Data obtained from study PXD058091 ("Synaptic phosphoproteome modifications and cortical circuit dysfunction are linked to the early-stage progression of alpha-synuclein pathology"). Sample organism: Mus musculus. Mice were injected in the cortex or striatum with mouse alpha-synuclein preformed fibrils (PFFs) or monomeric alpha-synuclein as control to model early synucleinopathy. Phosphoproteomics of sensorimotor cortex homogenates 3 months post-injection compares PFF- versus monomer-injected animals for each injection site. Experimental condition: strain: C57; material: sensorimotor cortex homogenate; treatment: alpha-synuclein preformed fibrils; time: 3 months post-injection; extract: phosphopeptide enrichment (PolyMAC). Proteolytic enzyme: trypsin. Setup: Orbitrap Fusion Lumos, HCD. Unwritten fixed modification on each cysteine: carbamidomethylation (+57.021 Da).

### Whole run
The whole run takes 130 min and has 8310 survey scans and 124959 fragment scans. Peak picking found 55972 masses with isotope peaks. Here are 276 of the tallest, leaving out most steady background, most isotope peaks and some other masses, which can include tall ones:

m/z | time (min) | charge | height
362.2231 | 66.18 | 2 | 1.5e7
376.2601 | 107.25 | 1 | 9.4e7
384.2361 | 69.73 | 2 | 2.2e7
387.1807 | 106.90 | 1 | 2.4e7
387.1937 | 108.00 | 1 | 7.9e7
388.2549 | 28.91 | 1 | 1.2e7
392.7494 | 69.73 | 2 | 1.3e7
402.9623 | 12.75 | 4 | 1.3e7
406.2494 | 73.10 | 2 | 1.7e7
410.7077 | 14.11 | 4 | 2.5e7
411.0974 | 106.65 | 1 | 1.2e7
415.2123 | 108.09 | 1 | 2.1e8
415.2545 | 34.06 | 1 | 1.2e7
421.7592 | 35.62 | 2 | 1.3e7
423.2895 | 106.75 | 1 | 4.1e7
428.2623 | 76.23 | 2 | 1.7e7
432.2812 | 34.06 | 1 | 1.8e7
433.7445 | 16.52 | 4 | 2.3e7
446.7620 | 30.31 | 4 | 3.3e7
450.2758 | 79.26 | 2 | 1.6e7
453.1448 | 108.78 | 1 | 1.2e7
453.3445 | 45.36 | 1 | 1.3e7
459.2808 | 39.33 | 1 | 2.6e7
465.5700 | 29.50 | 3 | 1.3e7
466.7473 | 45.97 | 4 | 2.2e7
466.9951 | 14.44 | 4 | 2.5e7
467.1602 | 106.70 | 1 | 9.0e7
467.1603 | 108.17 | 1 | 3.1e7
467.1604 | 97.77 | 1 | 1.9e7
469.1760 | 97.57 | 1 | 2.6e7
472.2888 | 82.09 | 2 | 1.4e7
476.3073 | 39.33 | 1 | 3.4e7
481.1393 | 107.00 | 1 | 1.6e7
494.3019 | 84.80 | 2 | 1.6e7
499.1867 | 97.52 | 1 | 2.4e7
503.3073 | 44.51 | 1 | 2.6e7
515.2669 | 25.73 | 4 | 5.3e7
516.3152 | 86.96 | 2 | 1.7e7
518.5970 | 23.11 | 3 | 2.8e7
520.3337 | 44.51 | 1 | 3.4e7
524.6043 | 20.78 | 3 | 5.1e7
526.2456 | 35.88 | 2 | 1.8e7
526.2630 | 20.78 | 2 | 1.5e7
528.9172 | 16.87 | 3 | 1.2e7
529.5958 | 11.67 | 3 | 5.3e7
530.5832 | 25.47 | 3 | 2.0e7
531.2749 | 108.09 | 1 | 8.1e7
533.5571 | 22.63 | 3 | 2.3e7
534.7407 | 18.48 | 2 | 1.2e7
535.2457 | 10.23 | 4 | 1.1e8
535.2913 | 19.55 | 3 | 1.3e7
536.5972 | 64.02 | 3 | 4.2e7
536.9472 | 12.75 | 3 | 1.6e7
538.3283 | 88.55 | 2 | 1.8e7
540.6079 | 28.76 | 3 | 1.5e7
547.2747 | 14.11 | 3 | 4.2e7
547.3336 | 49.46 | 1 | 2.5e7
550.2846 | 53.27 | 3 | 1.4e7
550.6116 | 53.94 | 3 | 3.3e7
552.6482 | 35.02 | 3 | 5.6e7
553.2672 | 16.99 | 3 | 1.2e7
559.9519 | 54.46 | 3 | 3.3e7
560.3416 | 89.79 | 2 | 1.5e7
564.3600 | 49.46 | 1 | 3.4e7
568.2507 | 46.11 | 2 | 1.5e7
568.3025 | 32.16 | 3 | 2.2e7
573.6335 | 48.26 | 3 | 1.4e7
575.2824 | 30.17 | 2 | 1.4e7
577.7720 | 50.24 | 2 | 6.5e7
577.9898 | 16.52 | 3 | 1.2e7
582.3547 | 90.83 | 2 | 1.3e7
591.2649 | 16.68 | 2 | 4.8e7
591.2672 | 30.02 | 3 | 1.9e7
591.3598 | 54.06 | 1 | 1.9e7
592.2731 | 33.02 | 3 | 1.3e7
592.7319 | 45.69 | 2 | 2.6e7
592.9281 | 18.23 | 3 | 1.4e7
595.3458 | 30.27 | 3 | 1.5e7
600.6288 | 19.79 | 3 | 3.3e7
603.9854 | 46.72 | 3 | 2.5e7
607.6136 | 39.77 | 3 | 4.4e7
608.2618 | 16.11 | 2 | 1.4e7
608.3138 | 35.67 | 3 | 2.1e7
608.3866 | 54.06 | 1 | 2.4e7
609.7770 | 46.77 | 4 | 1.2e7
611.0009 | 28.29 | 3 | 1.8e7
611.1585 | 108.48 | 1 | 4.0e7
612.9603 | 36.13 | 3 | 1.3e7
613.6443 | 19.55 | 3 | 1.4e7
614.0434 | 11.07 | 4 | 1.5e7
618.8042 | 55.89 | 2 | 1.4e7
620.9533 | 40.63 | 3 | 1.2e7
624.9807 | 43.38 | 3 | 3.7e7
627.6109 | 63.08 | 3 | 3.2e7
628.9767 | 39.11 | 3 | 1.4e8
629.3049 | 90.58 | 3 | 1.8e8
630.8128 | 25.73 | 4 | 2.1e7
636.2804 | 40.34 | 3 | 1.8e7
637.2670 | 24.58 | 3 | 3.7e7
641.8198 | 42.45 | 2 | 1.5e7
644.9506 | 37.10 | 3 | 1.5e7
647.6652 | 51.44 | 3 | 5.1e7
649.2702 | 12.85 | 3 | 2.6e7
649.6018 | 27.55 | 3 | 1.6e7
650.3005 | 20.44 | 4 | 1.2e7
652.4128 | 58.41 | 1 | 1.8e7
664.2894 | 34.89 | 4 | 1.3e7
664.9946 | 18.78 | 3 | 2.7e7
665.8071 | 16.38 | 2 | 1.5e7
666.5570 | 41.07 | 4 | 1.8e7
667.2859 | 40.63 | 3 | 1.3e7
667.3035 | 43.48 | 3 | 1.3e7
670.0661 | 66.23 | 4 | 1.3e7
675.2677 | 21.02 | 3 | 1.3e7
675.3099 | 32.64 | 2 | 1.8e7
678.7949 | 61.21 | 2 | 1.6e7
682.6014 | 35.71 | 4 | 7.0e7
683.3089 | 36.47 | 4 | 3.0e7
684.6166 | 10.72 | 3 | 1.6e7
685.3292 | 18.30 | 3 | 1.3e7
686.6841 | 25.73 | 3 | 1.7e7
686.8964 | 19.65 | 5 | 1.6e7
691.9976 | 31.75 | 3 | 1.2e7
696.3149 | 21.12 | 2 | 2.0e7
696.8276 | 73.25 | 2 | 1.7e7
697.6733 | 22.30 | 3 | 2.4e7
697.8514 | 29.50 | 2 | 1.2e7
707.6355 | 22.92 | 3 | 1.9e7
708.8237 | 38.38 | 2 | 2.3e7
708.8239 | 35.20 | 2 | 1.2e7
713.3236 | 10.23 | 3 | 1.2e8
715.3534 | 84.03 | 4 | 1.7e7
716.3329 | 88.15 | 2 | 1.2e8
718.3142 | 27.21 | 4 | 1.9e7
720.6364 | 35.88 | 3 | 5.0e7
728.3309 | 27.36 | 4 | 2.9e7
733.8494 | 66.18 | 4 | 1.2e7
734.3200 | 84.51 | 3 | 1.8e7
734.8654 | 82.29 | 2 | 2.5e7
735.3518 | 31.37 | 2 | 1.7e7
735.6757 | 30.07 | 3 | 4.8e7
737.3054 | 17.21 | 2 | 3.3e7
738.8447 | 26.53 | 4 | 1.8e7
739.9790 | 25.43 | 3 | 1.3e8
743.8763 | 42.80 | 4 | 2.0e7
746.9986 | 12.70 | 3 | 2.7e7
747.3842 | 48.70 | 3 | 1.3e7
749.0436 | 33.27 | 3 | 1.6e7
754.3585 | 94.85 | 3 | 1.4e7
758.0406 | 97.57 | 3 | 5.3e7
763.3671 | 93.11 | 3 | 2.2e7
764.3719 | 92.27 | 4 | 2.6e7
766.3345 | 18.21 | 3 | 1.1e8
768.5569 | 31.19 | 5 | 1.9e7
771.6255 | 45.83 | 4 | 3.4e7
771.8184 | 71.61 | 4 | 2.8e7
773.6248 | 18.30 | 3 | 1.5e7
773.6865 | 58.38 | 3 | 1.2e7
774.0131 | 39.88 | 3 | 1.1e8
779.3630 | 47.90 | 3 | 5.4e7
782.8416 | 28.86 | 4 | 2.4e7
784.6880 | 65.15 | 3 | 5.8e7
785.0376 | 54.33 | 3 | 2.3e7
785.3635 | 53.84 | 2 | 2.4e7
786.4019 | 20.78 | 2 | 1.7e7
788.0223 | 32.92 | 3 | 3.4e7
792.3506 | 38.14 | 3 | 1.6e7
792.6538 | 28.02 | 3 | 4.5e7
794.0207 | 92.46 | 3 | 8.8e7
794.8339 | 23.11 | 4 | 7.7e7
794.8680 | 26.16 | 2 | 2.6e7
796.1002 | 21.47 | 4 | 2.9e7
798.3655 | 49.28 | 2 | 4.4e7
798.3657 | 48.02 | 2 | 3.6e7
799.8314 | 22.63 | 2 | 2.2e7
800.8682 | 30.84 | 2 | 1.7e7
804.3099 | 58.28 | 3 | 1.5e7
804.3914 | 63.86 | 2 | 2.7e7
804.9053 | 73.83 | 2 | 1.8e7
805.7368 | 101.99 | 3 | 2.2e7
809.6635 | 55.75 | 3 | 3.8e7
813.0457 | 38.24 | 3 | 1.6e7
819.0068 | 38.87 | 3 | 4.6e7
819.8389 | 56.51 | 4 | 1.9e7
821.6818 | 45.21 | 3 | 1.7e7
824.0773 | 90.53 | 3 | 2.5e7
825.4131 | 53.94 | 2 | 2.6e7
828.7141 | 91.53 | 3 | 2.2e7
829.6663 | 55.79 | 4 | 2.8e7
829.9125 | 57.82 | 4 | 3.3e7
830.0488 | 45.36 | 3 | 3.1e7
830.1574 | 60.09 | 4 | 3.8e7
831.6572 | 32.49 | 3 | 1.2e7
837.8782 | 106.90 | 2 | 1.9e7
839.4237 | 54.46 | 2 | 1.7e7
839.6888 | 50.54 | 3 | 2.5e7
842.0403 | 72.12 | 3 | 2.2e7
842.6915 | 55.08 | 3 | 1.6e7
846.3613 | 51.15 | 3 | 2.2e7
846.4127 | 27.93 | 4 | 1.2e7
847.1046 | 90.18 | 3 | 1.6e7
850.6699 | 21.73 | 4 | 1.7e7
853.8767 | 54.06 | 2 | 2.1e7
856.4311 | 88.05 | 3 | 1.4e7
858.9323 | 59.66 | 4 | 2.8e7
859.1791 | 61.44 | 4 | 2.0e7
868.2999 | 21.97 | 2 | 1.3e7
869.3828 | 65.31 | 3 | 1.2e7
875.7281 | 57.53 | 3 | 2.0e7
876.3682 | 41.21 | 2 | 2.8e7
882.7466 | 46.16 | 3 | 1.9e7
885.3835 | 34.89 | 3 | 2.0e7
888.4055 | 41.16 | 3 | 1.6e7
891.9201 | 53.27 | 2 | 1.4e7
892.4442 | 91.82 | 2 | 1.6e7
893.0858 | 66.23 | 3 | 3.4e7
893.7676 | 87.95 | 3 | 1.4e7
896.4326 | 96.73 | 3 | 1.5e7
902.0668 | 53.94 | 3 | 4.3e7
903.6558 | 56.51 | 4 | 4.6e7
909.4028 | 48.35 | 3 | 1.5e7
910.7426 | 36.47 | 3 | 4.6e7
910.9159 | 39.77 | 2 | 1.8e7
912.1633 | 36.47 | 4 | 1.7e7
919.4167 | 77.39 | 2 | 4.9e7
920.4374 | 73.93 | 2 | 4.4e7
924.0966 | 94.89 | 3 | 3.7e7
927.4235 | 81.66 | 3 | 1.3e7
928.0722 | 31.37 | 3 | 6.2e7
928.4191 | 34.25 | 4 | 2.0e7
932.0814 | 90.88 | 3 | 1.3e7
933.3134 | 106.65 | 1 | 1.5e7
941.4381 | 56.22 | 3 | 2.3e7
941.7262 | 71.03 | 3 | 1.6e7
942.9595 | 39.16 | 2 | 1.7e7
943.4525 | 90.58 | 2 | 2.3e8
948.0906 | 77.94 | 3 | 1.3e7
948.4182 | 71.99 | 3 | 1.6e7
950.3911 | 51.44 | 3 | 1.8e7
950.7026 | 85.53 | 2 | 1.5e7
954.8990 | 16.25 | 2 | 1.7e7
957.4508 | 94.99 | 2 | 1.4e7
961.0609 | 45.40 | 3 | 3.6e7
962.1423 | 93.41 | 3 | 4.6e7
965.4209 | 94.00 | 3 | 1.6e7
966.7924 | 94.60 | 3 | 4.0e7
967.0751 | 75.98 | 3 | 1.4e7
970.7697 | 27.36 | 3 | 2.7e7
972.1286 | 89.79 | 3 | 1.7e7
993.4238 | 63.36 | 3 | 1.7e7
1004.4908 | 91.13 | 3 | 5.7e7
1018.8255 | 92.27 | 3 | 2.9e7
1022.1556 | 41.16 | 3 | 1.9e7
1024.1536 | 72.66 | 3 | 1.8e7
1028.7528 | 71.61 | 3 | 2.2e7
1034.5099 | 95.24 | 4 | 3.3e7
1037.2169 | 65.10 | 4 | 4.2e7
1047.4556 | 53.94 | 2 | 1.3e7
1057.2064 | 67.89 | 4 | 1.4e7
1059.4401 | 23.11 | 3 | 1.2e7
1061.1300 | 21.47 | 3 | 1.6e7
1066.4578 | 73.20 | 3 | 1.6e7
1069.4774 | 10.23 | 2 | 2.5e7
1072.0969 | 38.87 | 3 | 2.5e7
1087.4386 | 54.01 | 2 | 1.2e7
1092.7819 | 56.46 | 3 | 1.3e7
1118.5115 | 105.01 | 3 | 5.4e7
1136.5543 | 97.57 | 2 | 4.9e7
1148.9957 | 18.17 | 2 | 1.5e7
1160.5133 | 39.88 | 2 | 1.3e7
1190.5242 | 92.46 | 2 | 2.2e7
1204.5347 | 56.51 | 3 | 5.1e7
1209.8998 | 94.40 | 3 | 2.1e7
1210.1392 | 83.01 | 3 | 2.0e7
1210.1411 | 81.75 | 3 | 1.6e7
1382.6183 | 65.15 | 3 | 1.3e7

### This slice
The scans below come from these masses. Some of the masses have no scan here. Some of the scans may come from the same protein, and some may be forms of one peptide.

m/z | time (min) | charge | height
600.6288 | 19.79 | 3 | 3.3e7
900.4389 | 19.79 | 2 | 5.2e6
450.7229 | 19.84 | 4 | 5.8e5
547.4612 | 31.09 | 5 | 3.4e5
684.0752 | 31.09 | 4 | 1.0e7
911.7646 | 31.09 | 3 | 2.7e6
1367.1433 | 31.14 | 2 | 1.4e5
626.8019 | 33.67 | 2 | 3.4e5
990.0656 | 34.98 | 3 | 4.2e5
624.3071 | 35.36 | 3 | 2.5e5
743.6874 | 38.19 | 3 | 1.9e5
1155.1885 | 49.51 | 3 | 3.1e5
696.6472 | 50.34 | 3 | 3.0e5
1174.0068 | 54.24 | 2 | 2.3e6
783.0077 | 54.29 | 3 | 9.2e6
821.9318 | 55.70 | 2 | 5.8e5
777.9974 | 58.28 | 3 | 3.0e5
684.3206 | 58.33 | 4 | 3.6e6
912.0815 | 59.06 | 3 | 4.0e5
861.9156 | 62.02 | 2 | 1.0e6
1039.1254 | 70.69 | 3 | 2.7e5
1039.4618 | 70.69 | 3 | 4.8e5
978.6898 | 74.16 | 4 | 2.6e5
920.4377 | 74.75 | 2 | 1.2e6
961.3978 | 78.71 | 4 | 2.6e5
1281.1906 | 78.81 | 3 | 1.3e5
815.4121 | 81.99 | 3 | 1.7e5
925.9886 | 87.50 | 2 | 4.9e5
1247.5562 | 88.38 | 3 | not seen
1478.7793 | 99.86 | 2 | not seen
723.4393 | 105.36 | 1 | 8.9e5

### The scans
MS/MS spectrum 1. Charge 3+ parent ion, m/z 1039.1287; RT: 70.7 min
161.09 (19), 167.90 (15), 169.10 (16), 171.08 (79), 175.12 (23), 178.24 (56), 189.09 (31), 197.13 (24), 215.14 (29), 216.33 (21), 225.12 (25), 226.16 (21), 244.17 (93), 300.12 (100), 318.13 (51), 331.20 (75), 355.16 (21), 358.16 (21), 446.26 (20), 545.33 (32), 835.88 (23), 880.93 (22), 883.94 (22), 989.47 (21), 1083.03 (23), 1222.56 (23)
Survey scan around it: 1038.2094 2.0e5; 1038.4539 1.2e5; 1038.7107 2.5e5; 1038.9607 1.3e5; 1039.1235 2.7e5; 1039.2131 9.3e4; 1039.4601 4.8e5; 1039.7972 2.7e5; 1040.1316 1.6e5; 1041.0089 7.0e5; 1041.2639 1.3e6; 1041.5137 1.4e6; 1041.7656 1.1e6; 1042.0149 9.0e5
Leading candidate: STELGSDYYELSDSRGSAQES[Phospho]LDTISPK
Estimated confidence: unlikely
Runners-up: STELGSDYYELSDSRGS[Phospho]AQESLDTISPK [unlikely]; STELGSDYYELS[Phospho]DSRGSAQESLDTISPK [unlikely]; STELGSDYYELSDS[Phospho]RGSAQESLDTISPK [unlikely]
Same sequence; the site is what is uncertain.
Annotated peaks for the first candidate:
244.17	y2+
331.20	y3+
545.33	y5+
189.09	b2+
318.13	b3+
226.16	y2-H2O+
1083.03	y20-H3PO4++
171.08	b2-H2O+
300.12	b3-H2O+
161.09	a2+
197.13	int. TI-H2O
215.14	int. TI

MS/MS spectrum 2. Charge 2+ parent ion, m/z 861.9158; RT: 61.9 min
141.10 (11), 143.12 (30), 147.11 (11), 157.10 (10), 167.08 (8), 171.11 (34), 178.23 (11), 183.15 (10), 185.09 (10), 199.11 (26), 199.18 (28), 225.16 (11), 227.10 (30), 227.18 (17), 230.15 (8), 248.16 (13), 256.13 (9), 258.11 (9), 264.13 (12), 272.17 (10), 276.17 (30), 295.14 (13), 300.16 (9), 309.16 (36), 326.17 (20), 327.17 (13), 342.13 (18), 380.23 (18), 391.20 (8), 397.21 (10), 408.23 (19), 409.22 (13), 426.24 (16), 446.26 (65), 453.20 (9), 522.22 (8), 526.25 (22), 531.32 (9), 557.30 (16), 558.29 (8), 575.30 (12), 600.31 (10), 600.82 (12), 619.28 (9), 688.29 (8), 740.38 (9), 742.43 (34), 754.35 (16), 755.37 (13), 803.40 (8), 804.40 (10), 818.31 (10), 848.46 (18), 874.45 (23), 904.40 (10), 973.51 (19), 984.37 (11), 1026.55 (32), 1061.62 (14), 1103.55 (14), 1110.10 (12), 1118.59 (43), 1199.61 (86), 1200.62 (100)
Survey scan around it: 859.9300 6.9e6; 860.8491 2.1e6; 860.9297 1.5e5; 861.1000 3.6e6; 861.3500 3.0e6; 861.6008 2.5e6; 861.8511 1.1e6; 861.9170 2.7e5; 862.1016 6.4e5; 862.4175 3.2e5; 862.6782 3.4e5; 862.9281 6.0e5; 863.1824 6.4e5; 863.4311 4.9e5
Leading candidate: GLSS[Phospho]VPEVAEVEPTTK
Estimated confidence: possible
Runners-up: GLS[Phospho]SVPEVAEVEPTTK [unlikely]
Same sequence; the site is what is uncertain.
Annotated peaks for the first candidate:
147.11	y1+
248.16	y2+
446.26	y4+
575.30	y5+
803.40	y7+
874.45	y8+
973.51	y9+
1199.61	y11+
600.31	y11++
171.11	b2+
557.30	y5-H2O+
327.17	b4-H3PO4+
426.24	b5-H3PO4+
143.12	a2+
230.15	a3+
300.16	int. EVA
326.17	int. VPE
397.21	int. PEVA
526.25	int. PEVAE
600.82	y11++ isotope
1200.62	y11+ isotope

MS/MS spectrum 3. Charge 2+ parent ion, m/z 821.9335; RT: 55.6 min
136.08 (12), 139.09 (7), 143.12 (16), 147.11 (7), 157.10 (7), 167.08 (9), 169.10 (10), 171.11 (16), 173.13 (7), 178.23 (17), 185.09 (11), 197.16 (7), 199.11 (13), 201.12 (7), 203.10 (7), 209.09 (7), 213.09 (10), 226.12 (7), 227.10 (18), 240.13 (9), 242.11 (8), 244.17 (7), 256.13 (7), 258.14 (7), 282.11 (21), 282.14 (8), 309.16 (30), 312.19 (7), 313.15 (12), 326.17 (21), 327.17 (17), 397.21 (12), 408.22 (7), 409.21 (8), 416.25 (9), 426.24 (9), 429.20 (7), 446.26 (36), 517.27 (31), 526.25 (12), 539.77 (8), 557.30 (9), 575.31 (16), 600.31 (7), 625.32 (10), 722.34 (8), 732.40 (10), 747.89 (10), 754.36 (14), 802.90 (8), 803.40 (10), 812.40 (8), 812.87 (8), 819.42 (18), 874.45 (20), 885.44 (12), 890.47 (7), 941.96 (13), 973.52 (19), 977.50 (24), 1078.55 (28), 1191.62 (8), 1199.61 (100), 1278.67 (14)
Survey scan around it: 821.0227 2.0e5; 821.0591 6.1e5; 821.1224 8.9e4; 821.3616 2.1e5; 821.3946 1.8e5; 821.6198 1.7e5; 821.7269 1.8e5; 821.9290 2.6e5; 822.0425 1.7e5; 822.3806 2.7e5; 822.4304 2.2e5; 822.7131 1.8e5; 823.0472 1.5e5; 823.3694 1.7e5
Leading candidate: GLSSVPEVAEVEPTTK
Estimated confidence: confident
Runners-up: none in contention
Annotated peaks:
147.11	y1+
446.26	y4+
575.31	y5+
803.40	y7+
874.45	y8+
973.52	y9+
1199.61	y11+
600.31	y11++
171.11	b2+
258.14	b3+
557.30	y5-H2O+
240.13	b3-H2O+
327.17	b4-H2O+
426.24	b5-H2O+
143.12	a2+
326.17	int. VPE
397.21	int. PEVA
429.20	int. EVAE
526.25	int. PEVAE
625.32	int. PEVAEV

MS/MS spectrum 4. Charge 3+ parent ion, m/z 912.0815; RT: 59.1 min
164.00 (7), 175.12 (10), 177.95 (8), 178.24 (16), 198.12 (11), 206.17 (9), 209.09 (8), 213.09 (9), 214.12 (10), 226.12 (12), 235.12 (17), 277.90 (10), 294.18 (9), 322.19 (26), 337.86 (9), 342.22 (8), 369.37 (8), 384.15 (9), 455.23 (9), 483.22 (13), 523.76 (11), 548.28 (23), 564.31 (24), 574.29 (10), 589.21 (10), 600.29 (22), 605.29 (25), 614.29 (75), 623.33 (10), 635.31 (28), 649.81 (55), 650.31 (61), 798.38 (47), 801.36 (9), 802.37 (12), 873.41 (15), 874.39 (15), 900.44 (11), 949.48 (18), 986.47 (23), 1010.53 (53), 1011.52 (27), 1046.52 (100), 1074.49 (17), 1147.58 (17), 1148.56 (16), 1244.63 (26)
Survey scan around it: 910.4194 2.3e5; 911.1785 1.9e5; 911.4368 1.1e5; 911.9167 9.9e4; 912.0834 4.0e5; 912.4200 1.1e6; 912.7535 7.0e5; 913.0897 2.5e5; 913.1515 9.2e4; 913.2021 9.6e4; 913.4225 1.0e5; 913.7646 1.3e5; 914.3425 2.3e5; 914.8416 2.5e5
Leading candidate: KNVTES[Phospho]SSFSGGDNPHVLYSPEFR
Estimated confidence: unlikely
Runners-up: KNVTESSSFS[Phospho]GGDNPHVLYSPEFR [unlikely]; KNVTESS[Phospho]SFSGGDNPHVLYSPEFR [unlikely]; KNVTESSS[Phospho]FSGGDNPHVLYSPEFR [unlikely]
Same sequence; the site is what is uncertain.
Annotated peaks for the first candidate:
175.12	y1+
322.19	y2+
226.12	y3++
548.28	y4+
635.31	y5+
798.38	y6+
1010.53	y8+
1147.58	y9+
574.29	y9++
1244.63	y10+
342.22	b3+
384.15	int. GDNP

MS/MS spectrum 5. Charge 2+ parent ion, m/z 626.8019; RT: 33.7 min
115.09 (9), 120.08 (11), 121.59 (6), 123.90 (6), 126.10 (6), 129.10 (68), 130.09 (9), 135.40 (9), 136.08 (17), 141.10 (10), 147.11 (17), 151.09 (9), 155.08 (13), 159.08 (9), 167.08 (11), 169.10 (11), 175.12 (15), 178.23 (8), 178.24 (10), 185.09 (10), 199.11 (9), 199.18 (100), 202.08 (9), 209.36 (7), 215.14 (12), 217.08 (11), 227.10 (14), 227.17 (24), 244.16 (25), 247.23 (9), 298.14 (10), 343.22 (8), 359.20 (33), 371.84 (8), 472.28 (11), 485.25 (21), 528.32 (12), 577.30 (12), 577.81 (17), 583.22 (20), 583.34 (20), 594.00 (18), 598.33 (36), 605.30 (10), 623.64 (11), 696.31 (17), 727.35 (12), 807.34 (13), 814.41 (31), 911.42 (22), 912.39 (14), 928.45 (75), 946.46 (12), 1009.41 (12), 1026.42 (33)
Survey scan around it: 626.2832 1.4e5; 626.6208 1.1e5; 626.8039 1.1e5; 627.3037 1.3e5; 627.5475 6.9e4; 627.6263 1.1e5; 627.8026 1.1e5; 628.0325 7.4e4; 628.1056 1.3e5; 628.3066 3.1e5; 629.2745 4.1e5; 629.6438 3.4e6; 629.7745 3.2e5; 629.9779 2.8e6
Leading candidate: LINSELGS[Phospho]PSR
Estimated confidence: probable
Runners-up: none in contention
Annotated peaks:
175.12	y1+
359.20	y3+
583.22	y5+
696.31	y6+
912.39	y8+
1026.42	y9+
227.17	b2+
485.25	y5-H3PO4+
598.33	y6-H3PO4+
807.34	y7-H2O+
814.41	y8-H3PO4+
928.45	y9-H3PO4+
199.18	a2+
577.81	precursor-H3PO4++
167.08	int. PS-H2O
185.09	int. PS
202.08	int. NS
217.08	int. SE

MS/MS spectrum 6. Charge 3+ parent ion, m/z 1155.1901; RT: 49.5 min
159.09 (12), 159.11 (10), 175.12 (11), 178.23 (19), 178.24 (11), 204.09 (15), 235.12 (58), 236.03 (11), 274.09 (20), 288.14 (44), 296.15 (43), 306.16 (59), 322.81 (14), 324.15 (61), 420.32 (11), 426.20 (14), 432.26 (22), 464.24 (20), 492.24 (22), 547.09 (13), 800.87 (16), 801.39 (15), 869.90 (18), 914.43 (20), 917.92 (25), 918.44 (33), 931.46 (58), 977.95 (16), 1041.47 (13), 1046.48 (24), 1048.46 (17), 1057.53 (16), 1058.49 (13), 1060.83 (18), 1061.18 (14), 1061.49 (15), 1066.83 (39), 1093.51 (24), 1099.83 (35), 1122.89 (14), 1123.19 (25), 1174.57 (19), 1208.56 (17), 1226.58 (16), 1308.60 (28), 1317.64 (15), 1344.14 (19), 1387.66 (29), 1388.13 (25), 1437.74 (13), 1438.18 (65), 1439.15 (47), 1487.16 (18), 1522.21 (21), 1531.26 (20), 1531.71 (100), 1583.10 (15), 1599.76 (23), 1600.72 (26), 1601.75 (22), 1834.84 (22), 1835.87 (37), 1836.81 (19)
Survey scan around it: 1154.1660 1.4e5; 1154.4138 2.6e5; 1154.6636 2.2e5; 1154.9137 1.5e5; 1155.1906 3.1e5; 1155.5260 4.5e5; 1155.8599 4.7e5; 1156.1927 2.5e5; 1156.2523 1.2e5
Leading candidate: APHWTSASLTEAAAHPHS[Phospho]PEMKDQGGAGEGLSR
Estimated confidence: probable
Runners-up: none in contention
Annotated peaks:
175.12	y1+
432.26	y4+
931.46	y10+
1046.48	y11+
1174.57	y12+
306.16	b3+
492.24	b4+
1531.71	b15+
914.43	y10-NH3+
1600.72	y16-H3PO4+
800.87	y16-H3PO4++
288.14	b3-H2O+
1834.84	b18-H3PO4+
917.92	b18-H3PO4++
464.24	a4+
159.09	Imm-W

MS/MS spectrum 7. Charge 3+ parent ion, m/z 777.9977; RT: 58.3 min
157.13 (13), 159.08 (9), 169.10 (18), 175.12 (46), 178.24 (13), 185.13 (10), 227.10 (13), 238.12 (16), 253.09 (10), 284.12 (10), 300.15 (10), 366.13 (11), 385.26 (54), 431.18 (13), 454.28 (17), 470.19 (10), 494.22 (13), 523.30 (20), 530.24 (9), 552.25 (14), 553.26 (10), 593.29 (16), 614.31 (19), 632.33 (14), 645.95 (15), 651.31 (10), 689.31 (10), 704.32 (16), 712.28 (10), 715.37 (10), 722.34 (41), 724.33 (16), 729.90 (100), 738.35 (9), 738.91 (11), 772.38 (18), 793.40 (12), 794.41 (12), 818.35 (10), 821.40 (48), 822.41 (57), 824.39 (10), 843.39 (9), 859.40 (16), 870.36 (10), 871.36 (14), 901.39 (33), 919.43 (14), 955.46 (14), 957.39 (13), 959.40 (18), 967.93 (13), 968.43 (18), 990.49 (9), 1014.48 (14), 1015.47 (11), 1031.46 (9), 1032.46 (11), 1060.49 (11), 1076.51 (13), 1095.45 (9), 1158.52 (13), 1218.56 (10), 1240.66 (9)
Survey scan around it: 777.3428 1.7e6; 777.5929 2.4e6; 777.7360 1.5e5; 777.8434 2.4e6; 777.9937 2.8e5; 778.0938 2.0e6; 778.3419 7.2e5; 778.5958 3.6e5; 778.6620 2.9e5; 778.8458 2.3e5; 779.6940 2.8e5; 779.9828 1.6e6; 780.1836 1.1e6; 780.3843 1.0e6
Leading candidate: IADPEHDHTGFLT[Phospho]EY[Phospho]VATR
Estimated confidence: probable
Runners-up: IADPEHDHTGFLT[Phospho]EYVAT[Phospho]R [unlikely]
Same sequence; the site is what is uncertain.
Annotated peaks for the first candidate:
175.12	y1+
689.31	y5+
818.35	y6+
185.13	b2+
300.15	b3+
901.39	y7-H3PO4+
1014.48	y8-H3PO4+
1218.56	y10-H3PO4+
967.93	y16-H3PO4++
157.13	a2+
968.43	y16-H3PO4++ isotope

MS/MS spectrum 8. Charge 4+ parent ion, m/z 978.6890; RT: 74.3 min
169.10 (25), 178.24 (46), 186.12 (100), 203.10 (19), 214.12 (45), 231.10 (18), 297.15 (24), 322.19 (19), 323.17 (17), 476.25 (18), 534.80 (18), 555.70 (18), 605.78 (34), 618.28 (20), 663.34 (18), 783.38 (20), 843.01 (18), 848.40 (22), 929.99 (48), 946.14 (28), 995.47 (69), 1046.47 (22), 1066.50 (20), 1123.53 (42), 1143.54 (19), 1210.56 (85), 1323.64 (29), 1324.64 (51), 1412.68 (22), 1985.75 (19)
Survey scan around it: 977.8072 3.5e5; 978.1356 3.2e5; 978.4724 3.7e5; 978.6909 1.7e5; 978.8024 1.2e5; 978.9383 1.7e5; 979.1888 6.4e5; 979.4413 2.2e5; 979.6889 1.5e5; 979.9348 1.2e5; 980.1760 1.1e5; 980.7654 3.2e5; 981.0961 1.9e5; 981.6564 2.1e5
Leading candidate: NVTESSSFSGGDNPHVLYS[Phospho]PEFRISGAPDKYESEK selected as M+1
Estimated confidence: unlikely
Runners-up: NVTESSS[Phospho]FSGGDN[Deamidated]PHVLYSPEFRISGAPDKYESEK [unlikely]; NVT[Phospho]ESSSFSGGDNPHVLYSPEFRISGAPDKYESEK selected as M+1 [unlikely]; NVTESSSFSGGDNPHVLY[Phospho]SPEFRISGAPDKYESEK selected as M+1 [unlikely]
Annotated peaks for the first candidate:
783.38	y6+
995.47	y8+
1066.50	y9+
1123.53	y10+
1210.56	y11+
605.78	y11++
1323.64	y12+
214.12	b2+
618.28	b6+
297.15	b3-H2O+
186.12	a2+
169.10	int. AP
203.10	int. TE-CO
231.10	int. TE
1324.64	y12+ isotope

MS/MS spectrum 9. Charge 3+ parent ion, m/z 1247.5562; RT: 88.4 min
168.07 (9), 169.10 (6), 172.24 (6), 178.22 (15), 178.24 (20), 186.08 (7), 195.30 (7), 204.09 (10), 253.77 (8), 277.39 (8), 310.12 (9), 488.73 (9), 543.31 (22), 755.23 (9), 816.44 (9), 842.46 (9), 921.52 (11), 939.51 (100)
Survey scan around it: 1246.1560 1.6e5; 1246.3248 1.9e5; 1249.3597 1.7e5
Leading candidate: GHDLS[Phospho]PLASDILTNTSGSM[Oxidation]DEGDDYLPPTTPAVEK selected as M+1
Estimated confidence: unlikely
Runners-up: GHDLS[Phospho]PLASDILTN[Deamidated]TSGSM[Oxidation]DEGDDYLPPTTPAVEK [unlikely]; GHDLSPLAS[Phospho]DILTNTSGSM[Oxidation]DEGDDYLPPTTPAVEK selected as M+1 [unlikely]
Annotated peaks for the first candidate:
543.31	y5+
842.46	y8+
939.51	y9+
310.12	b3+
921.52	y9-H2O+
169.10	int. PA

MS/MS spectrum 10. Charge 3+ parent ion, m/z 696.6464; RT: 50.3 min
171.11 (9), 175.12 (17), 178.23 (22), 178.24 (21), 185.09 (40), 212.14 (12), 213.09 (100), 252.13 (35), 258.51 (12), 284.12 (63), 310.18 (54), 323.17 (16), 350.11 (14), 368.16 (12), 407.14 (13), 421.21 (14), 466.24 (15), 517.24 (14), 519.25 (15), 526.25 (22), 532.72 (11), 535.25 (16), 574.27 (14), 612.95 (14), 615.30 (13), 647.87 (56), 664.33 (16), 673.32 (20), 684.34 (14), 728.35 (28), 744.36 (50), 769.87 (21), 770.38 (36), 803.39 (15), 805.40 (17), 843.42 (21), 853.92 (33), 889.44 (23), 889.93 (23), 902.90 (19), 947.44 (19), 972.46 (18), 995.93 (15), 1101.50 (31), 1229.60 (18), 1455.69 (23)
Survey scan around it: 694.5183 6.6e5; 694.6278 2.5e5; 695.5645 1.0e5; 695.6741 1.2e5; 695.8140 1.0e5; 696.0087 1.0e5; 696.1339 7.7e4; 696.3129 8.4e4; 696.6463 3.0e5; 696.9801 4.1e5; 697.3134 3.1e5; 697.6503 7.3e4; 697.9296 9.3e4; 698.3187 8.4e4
Leading candidate: PDAPAT[Phospho]PEKEEVAFSEYK
Estimated confidence: confident
Runners-up: none in contention
Annotated peaks:
310.18	y2+
526.25	y4+
673.32	y5+
744.36	y6+
843.42	y7+
972.46	y8+
1101.50	y9+
1229.60	y10+
615.30	y10++
1455.69	y12+
728.35	y12++
902.90	y15++
995.93	y17++
213.09	b2+
284.12	b3+
421.21	y3-H2O+
769.87	y13-H3PO4++
805.40	y14-H3PO4++
853.92	y15-H3PO4++
535.25	b6-H3PO4+
889.44	b9-H3PO4+
574.27	b11-H3PO4++
185.09	a2+
171.11	int. VA
350.11	int. PAT[Phospho]

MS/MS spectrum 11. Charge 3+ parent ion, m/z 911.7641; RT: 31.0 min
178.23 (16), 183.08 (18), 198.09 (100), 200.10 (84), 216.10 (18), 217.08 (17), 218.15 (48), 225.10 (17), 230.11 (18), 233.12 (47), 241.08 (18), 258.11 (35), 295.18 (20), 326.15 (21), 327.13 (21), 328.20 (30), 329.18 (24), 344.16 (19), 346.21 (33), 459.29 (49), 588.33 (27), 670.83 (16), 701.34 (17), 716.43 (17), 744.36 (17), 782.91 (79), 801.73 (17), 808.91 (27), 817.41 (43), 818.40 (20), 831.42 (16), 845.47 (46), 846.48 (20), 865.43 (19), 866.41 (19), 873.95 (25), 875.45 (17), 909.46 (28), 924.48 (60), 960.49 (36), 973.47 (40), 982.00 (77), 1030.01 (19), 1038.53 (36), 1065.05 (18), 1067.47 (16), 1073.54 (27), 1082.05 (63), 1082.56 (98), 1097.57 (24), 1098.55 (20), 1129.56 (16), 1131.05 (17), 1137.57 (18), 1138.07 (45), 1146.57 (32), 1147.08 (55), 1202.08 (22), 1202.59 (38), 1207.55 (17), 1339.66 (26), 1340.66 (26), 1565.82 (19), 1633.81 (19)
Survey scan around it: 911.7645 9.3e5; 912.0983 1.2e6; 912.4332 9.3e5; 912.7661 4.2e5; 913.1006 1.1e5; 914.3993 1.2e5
Leading candidate: GSAQESLDTIS[Phospho]PKNQHDEKELQAK
Estimated confidence: confident
Runners-up: none in contention
Annotated peaks:
218.15	y2+
346.21	y3+
459.29	y4+
588.33	y5+
716.43	y6+
845.47	y7+
960.49	y8+
1097.57	y9+
1339.66	y11+
782.91	y13++
866.41	y14++
973.47	y16++
1131.05	y19++
216.10	b3+
344.16	b4+
328.20	y3-H2O+
329.18	y3-NH3+
1633.81	y14-H3PO4+
817.41	y14-H3PO4++
873.95	y15-H3PO4++
924.48	y16-H3PO4++
982.00	y17-H3PO4++
1038.53	y18-H3PO4++
1082.05	y19-H3PO4++
1146.57	y20-H3PO4++
198.09	b3-H2O+
326.15	b4-H2O+
327.13	b4-NH3+
200.10	int. AQ
217.08	int. ES
230.11	int. QE-CO
258.11	int. QE
1082.56	y19-H3PO4++ isotope
1147.08	y20-H3PO4++ isotope
1340.66	y11+ isotope

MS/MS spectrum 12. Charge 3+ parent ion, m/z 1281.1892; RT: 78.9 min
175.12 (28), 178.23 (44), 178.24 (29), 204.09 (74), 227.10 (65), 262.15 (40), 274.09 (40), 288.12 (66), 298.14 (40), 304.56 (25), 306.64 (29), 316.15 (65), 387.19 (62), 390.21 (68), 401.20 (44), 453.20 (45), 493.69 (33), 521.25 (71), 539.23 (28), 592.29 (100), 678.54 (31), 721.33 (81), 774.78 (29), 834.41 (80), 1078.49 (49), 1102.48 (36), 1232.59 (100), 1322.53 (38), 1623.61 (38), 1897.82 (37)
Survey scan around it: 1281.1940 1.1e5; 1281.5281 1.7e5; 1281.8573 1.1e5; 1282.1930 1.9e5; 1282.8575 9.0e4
Leading candidate: VTDALPEPEPAGAMAAS[Phospho]EEGEEEEDEEDLEAMQSR
Estimated confidence: probable
Runners-up: none in contention
Annotated peaks:
175.12	y1+
262.15	y2+
390.21	y3+
521.25	y4+
592.29	y5+
721.33	y6+
834.41	y7+
1078.49	y9+
316.15	b3+
387.19	b4+
298.14	b3-H2O+
227.10	int. PE
288.12	int. TDA
401.20	int. TDAL
453.20	int. PEPE

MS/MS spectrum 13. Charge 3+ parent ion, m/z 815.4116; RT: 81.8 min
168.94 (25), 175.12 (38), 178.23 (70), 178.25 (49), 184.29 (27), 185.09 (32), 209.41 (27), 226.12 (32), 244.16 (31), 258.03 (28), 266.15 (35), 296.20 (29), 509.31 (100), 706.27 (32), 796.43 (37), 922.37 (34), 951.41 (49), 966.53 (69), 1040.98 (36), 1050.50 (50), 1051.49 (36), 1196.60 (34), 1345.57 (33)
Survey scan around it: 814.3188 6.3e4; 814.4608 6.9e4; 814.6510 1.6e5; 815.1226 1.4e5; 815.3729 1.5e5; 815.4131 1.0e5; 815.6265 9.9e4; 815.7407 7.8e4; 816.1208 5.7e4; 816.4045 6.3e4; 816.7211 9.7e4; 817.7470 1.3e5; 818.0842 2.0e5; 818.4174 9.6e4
Leading candidate: KQST[Phospho]EPSIVMPSIGLSAEPPAPK
Estimated confidence: possible
Runners-up: KQS[Phospho]TEPSIVMPSIGLSAEPPAPK [unlikely]; KQSTEPS[Phospho]IVMPSIGLSAEPPAPK [unlikely]
Same sequence; the site is what is uncertain.
Annotated peaks for the first candidate:
244.16	y2+
509.31	y5+
796.43	y8+
966.53	y10+
951.41	b8+
1050.50	b9+
266.15	int. PPA

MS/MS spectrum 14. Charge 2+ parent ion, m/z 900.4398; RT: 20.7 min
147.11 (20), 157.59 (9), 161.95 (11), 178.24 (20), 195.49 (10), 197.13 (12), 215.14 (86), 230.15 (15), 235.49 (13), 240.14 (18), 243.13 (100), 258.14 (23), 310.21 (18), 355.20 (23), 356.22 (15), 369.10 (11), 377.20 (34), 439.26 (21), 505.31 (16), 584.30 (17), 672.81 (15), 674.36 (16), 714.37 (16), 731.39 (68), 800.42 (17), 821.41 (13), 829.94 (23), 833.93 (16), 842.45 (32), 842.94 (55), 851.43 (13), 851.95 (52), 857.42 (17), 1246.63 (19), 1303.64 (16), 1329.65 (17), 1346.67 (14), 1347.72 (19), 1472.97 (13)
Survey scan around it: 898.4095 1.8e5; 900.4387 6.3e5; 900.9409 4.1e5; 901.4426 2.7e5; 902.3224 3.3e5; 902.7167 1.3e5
Leading candidate: ELITTKDTS[Phospho]PEKTEK
Estimated confidence: probable
Runners-up: none in contention
Annotated peaks:
147.11	y1+
377.20	y3+
731.39	y6+
243.13	b2+
356.22	b3+
258.14	y2-H2O+
714.37	y6-NH3+
800.42	y7-H3PO4+
1346.67	y12-H3PO4+
439.26	b4-H2O+
215.14	a2+
230.15	int. TK
355.20	int. PEK

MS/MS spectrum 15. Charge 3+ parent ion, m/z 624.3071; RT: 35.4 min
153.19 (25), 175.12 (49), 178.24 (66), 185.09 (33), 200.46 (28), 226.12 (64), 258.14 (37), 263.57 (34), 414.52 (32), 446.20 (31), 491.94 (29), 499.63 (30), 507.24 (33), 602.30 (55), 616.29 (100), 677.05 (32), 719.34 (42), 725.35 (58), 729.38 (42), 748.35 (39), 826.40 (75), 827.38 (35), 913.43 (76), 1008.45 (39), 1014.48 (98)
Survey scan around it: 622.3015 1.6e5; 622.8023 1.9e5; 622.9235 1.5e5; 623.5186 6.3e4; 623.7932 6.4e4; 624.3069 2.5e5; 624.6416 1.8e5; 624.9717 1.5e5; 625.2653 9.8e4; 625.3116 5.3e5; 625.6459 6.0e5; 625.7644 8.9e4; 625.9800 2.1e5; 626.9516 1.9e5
Leading candidate: DDKTGVIQTSTEQSFSK
Estimated confidence: probable
Runners-up: none in contention
Annotated peaks:
725.35	y6+
826.40	y7+
913.43	y8+
1014.48	y9+
616.29	b6+
729.38	b7+
258.14	int. TGV

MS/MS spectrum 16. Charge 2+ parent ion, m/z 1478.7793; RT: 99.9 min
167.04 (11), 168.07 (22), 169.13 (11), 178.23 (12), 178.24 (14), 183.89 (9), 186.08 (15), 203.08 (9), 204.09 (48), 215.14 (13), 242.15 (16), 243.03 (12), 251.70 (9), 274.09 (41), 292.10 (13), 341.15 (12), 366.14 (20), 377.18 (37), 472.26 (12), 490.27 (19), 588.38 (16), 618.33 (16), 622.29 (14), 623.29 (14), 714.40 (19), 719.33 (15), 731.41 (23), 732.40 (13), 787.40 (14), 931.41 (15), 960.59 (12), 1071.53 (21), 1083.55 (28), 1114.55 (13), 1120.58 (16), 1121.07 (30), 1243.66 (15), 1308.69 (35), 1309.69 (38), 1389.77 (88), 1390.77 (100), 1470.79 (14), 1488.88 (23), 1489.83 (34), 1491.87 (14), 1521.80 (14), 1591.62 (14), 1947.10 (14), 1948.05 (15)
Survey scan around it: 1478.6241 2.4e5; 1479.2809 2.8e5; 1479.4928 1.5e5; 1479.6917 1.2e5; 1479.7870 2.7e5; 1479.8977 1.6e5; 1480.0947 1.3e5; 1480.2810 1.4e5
Leading candidate: TFQLQLLS[Phospho]PSSSVVPAFNTGTITQVIK
Estimated confidence: possible
Runners-up: TFQLQLLSPSSS[Phospho]VVPAFNTGTITQVIK [unlikely]; TFQLQLLSPSS[Phospho]SVVPAFNTGTITQVIK [unlikely]; TFQLQLLSPS[Phospho]SSVVPAFNTGTITQVIK [unlikely]
Same sequence; the site is what is uncertain.
Annotated peaks for the first candidate:
588.38	y5+
960.59	y9+
1389.77	y13+
377.18	b3+
490.27	b4+
618.33	b5+
731.41	b6+
472.26	b4-H2O+
1390.77	y13+ isotope

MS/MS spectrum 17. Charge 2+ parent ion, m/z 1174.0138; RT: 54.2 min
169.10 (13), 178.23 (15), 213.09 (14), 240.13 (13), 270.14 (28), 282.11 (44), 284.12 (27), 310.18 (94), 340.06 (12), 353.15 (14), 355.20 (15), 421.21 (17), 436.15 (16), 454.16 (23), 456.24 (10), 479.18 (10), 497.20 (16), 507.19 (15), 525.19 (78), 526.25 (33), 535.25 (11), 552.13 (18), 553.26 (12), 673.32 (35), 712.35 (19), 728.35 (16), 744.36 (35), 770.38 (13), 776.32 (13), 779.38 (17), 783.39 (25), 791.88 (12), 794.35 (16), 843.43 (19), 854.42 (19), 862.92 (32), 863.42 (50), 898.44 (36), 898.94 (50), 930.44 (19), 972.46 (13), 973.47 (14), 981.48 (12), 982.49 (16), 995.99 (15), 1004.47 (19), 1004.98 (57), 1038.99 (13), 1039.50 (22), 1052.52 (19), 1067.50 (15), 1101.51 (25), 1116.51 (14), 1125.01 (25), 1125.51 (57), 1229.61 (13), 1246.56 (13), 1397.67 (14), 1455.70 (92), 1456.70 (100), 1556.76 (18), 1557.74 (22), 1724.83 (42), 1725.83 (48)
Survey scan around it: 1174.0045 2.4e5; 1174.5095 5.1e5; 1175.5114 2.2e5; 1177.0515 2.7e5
Relative to scan 10, the neutral mass is about 259.10 Da heavier. Shared peaks include that scan's y5+, y6+, y7+, y8+, y9+, y10+, y12+ and y12++.
Leading candidate: DGS[Phospho]PDAPATPEKEEVAFSEYK
Estimated confidence: probable
Runners-up: none in contention
Annotated peaks:
310.18	y2+
526.25	y4+
673.32	y5+
744.36	y6+
843.43	y7+
972.46	y8+
1101.51	y9+
1229.61	y10+
1455.70	y12+
728.35	y12++
1556.76	y13+
1724.83	y15+
862.92	y15++
898.44	y16++
1004.47	y18++
1116.51	y20++
340.06	b3+
552.13	b5+
421.21	y3-H2O+
770.38	y13-NH3++
854.42	y15-NH3++
995.99	y18-NH3++
1038.99	y19-H3PO4++
1067.50	y20-H3PO4++
454.16	b5-H3PO4+
525.19	b6-H3PO4+
1125.01	precursor-H3PO4++
169.10	int. AP
213.09	int. PD
240.13	int. APA
270.14	int. PAT
284.12	int. PDA
355.20	int. PEK
553.26	int. PDAPAT
712.35	int. PEKEEV
863.42	y15++ isotope
898.94	y16++ isotope
973.47	y8+ isotope
1039.50	y19-H3PO4++ isotope
1125.51	precursor-H3PO4++ isotope
1456.70	y12+ isotope
1725.83	y15+ isotope

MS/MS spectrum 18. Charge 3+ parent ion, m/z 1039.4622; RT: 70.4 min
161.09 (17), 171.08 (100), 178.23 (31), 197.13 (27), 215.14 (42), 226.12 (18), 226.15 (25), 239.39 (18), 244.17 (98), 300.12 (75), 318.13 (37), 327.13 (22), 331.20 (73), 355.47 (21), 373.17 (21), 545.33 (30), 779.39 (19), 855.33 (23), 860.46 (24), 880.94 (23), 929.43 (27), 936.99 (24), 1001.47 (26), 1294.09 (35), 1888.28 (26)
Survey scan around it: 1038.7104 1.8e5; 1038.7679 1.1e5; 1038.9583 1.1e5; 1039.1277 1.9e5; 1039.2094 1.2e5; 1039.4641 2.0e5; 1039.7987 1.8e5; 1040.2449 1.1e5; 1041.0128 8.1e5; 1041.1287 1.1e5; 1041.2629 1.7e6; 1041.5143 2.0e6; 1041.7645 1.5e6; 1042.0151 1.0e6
Leading candidate: STELGSDYYELSDSRGS[Phospho]AQESLDTISPK selected as M+1
Estimated confidence: unlikely
Runners-up: STELGSDYYELSDS[Phospho]RGSAQESLDTISPK selected as M+1 [unlikely]; STELGSDYYELSDSRGSAQES[Phospho]LDTISPK selected as M+1 [unlikely]; STELGSDYYELS[Phospho]DSRGSAQESLDTISPK selected as M+1 [unlikely]
Same sequence; the site is what is uncertain.
Annotated peaks for the first candidate:
244.17	y2+
331.20	y3+
545.33	y5+
318.13	b3+
226.15	y2-H2O+
779.39	y15-H3PO4++
1294.09	y24-H3PO4++
171.08	b2-H2O+
300.12	b3-H2O+
161.09	a2+
197.13	int. TI-H2O
215.14	int. TI
373.17	int. LGSD

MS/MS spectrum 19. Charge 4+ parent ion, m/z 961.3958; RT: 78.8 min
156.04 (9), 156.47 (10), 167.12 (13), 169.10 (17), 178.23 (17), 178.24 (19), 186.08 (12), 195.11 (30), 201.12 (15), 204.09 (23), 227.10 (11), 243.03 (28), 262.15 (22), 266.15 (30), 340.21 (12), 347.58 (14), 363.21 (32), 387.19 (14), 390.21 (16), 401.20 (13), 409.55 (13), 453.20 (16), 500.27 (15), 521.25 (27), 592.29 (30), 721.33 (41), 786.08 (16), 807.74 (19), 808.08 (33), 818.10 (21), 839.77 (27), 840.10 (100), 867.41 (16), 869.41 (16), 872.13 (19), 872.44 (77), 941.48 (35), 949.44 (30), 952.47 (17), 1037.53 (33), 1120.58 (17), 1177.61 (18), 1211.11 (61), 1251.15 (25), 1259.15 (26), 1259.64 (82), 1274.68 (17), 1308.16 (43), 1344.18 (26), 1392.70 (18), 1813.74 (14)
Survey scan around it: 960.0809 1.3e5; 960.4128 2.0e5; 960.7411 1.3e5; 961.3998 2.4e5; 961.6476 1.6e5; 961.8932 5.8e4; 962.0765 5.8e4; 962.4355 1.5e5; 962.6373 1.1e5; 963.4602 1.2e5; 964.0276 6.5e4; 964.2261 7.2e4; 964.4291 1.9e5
Leading candidate: VTDALPEPEPAGAMAAS[Phospho]EEGEEEEDEEDLEAMQSR selected as M+1
Estimated confidence: probable
Runners-up: none in contention
Annotated peaks:
262.15	y2+
390.21	y3+
521.25	y4+
592.29	y5+
721.33	y6+
949.44	y8+
201.12	b2+
387.19	b4+
500.27	b5+
952.47	b9+

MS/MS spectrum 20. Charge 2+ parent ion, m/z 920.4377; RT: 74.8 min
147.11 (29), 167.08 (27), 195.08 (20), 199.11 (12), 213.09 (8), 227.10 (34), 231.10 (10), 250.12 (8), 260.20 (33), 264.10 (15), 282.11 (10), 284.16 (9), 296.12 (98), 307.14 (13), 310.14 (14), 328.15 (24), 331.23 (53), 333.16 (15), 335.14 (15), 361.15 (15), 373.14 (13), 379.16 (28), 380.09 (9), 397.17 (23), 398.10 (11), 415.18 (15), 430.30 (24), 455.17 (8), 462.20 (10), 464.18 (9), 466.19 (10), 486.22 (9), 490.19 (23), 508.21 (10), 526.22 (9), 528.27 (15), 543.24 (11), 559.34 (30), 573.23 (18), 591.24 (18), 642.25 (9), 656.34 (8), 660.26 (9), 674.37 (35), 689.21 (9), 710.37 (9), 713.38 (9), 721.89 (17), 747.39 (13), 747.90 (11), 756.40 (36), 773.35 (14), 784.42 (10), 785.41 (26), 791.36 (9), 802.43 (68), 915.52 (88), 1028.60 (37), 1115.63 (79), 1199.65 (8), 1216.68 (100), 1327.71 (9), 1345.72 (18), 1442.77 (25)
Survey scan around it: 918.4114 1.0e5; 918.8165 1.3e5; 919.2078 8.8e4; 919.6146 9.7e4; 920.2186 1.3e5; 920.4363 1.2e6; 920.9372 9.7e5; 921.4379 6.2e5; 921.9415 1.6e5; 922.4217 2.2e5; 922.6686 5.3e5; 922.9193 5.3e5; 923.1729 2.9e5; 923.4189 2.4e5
Leading candidate: ETS[Phospho]PETSLIQDEVALK
Estimated confidence: confident
Runners-up: none in contention
Annotated peaks:
147.11	y1+
260.20	y2+
331.23	y3+
430.30	y4+
559.34	y5+
674.37	y6+
802.43	y7+
915.52	y8+
1028.60	y9+
1115.63	y10+
1216.68	y11+
1345.72	y12+
1442.77	y13+
721.89	y13++
231.10	b2+
398.10	b3+
784.42	y7-H2O+
785.41	y7-NH3+
1199.65	y11-NH3+
1327.71	y12-H2O+
713.38	y13-NH3++
756.40	y14-H3PO4++
213.09	b2-H2O+
380.09	b3-H2O+
397.17	b4-H3PO4+
526.22	b5-H3PO4+
199.11	int. PE-CO
227.10	int. PE
310.14	int. PET-H2O
328.15	int. PET
373.14	int. QDE
415.18	int. PETS
486.22	int. IQDE
528.27	int. PETSL

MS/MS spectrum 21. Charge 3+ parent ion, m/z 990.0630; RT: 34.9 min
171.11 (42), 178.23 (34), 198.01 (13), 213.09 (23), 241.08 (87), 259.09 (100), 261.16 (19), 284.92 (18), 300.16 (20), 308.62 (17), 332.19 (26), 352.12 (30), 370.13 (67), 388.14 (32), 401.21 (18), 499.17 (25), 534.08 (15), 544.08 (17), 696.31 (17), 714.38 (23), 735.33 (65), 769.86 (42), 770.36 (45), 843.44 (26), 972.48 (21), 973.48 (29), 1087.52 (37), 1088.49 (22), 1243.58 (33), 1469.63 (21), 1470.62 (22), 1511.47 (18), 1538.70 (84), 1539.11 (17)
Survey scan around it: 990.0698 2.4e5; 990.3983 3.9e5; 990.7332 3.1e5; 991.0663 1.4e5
Leading candidate: GLEEEEEEEEEPS[Phospho]EGVDEERPEAGGK
Estimated confidence: probable
Runners-up: none in contention
Annotated peaks:
261.16	y3+
332.19	y4+
714.38	y7+
843.44	y8+
972.48	y9+
1087.52	y10+
1243.58	y12+
171.11	b2+
300.16	b3+
1538.70	y15-H3PO4+
769.86	y15-H3PO4++
370.13	int. EEE-H2O
388.14	int. EEE
770.36	y15-H3PO4++ isotope

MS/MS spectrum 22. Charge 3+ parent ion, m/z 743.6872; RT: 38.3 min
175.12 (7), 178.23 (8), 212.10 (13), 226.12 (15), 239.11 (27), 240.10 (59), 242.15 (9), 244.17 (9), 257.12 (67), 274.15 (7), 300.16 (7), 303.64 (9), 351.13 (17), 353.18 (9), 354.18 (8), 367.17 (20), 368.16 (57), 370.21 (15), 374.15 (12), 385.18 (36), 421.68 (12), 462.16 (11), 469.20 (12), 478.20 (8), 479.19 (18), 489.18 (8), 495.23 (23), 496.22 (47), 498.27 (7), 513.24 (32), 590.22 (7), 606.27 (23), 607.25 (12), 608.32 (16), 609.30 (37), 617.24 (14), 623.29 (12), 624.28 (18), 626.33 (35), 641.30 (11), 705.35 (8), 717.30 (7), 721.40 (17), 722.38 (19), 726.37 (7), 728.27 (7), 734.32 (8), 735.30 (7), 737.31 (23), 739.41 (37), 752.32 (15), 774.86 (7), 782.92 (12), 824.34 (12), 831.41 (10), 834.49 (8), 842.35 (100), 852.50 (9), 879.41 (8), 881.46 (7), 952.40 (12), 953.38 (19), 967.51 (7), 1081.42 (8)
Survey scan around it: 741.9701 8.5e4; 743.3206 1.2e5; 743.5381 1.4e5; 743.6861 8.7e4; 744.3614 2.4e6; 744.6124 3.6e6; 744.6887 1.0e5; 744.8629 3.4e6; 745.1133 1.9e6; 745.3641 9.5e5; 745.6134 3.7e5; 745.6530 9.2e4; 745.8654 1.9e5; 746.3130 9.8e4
Leading candidate: QQQQQQQQQQQQEAWLSS
Estimated confidence: possible
Runners-up: none in contention
Annotated peaks:
257.12	b2+
385.18	b3+
513.24	b4+
641.30	b5+
239.11	b2-H2O+
240.10	b2-NH3+
367.17	b3-H2O+
368.16	b3-NH3+
495.23	b4-H2O+
496.22	b4-NH3+
623.29	b5-H2O+
624.28	b5-NH3+
752.32	b6-NH3+
879.41	b7-H2O+

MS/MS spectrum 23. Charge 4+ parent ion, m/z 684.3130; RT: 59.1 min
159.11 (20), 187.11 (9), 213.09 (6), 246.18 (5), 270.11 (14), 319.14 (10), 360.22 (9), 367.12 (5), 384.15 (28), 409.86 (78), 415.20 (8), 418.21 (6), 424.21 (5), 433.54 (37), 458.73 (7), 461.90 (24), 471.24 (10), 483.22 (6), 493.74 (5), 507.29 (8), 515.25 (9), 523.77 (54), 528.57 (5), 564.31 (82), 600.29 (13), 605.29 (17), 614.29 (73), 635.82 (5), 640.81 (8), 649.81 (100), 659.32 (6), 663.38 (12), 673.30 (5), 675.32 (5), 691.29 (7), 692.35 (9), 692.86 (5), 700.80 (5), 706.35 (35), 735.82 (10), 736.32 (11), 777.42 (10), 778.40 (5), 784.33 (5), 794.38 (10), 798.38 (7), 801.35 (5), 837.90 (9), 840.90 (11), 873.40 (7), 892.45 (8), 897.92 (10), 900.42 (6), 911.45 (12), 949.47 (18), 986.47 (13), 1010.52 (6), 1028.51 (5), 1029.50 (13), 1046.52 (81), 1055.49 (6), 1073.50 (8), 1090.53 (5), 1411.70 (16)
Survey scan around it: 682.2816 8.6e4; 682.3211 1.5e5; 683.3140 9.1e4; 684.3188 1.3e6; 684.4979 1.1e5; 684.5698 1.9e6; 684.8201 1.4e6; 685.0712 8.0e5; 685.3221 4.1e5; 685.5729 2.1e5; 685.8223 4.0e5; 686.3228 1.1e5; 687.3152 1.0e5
Leading candidate: KNVTESS[Phospho]SFSGGDNPHVLYSPEFR
Estimated confidence: unlikely
Runners-up: KNVTESSS[Phospho]FSGGDNPHVLYSPEFR [unlikely]; KNVTES[Phospho]SSFSGGDNPHVLYSPEFR [unlikely]; KNVT[Phospho]ESSSFSGGDNPHVLYSPEFR [unlikely]
Same sequence; the site is what is uncertain.
Annotated peaks for the first candidate:
798.38	y6+
911.45	y7+
1010.52	y8+
794.38	y14++
837.90	y15++
659.32	b6+

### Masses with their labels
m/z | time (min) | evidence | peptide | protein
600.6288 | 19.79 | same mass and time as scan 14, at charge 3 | ELITTKDTS[Phospho]PEKTEK | Map2
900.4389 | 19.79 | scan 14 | ELITTKDTS[Phospho]PEKTEK | Map2
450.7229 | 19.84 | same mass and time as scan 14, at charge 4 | ELITTKDTS[Phospho]PEKTEK | Map2
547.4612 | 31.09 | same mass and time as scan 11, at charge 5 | GSAQESLDTIS[Phospho]PKNQHDEKELQAK | Map2
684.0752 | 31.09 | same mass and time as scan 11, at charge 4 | GSAQESLDTIS[Phospho]PKNQHDEKELQAK | Map2
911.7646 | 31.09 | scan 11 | GSAQESLDTIS[Phospho]PKNQHDEKELQAK | Map2
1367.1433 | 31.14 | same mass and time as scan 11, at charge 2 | GSAQESLDTIS[Phospho]PKNQHDEKELQAK | Map2
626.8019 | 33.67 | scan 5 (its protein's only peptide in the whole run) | LINSELGS[Phospho]PSR | Hgsnat (rests on one peptide)
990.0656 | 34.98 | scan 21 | GLEEEEEEEEEPS[Phospho]EGVDEERPEAGGK | Gigyf1
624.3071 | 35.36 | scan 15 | DDKTGVIQTSTEQSFSK | Map2
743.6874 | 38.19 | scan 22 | QQQQQQQQQQQQEAWLSS (uncertain) | Gigyf1, if the peptide is right
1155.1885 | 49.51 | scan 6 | APHWTSASLTEAAAHPHS[Phospho]PEMKDQGGAGEGLSR | Map2
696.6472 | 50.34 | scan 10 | PDAPAT[Phospho]PEKEEVAFSEYK | Map2
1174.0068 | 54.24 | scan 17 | DGS[Phospho]PDAPATPEKEEVAFSEYK | Map2
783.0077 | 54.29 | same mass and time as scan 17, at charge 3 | DGS[Phospho]PDAPATPEKEEVAFSEYK | Map2
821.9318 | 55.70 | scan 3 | GLSSVPEVAEVEPTTK | Map2
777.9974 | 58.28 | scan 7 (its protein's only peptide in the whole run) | IADPEHDHTGFLT[Phospho]EY[Phospho]VATR (site uncertain) | Mapk3 (rests on one peptide)
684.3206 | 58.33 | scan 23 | KNVTESS[Phospho]SFSGGDNPHVLYSPEFR (site uncertain) | Mag
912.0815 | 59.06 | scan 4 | KNVTES[Phospho]SSFSGGDNPHVLYSPEFR (only a guess) | Mag, if the peptide is right
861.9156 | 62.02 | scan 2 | GLSS[Phospho]VPEVAEVEPTTK (site uncertain) | Map2
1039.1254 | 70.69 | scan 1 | STELGSDYYELSDSRGSAQES[Phospho]LDTISPK (only a guess) | Map2, if the peptide is right
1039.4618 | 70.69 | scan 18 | STELGSDYYELSDSRGS[Phospho]AQESLDTISPK selected as M+1 (site uncertain) | Map2
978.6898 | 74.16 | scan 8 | NVTESSSFSGGDNPHVLYS[Phospho]PEFRISGAPDKYESEK selected as M+1 (only a guess) | Mag, if the peptide is right
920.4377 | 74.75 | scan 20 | ETS[Phospho]PETSLIQDEVALK | Map2
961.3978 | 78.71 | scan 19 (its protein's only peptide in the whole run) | VTDALPEPEPAGAMAAS[Phospho]EEGEEEEDEEDLEAMQSR selected as M+1 | Chmp3 (rests on one peptide)
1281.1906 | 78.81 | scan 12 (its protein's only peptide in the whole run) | VTDALPEPEPAGAMAAS[Phospho]EEGEEEEDEEDLEAMQSR | Chmp3 (rests on one peptide)
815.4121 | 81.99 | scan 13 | KQST[Phospho]EPSIVMPSIGLSAEPPAPK (site uncertain) | Map2
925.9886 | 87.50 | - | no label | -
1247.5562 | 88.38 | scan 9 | GHDLS[Phospho]PLASDILTNTSGSM[Oxidation]DEGDDYLPPTTPAVEK selected as M+1 (only a guess) | Map2, if the peptide is right
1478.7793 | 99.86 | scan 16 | TFQLQLLS[Phospho]PSSSVVPAFNTGTITQVIK (site uncertain) | Ap1g1
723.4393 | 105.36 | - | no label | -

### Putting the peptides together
- Scans 2, 3, 6, 10, 11, 13, 14, 15, 17, 18 and 20: 10 peptides of Microtubule-associated protein 2 (Map2, P20357). These scans cover residues 11-43, 236-258, 463-479, 583-621, 1005-1035, 1159-1174 and 1350-1370 of its 1828 residues. Scans 1 and 9 may belong here too.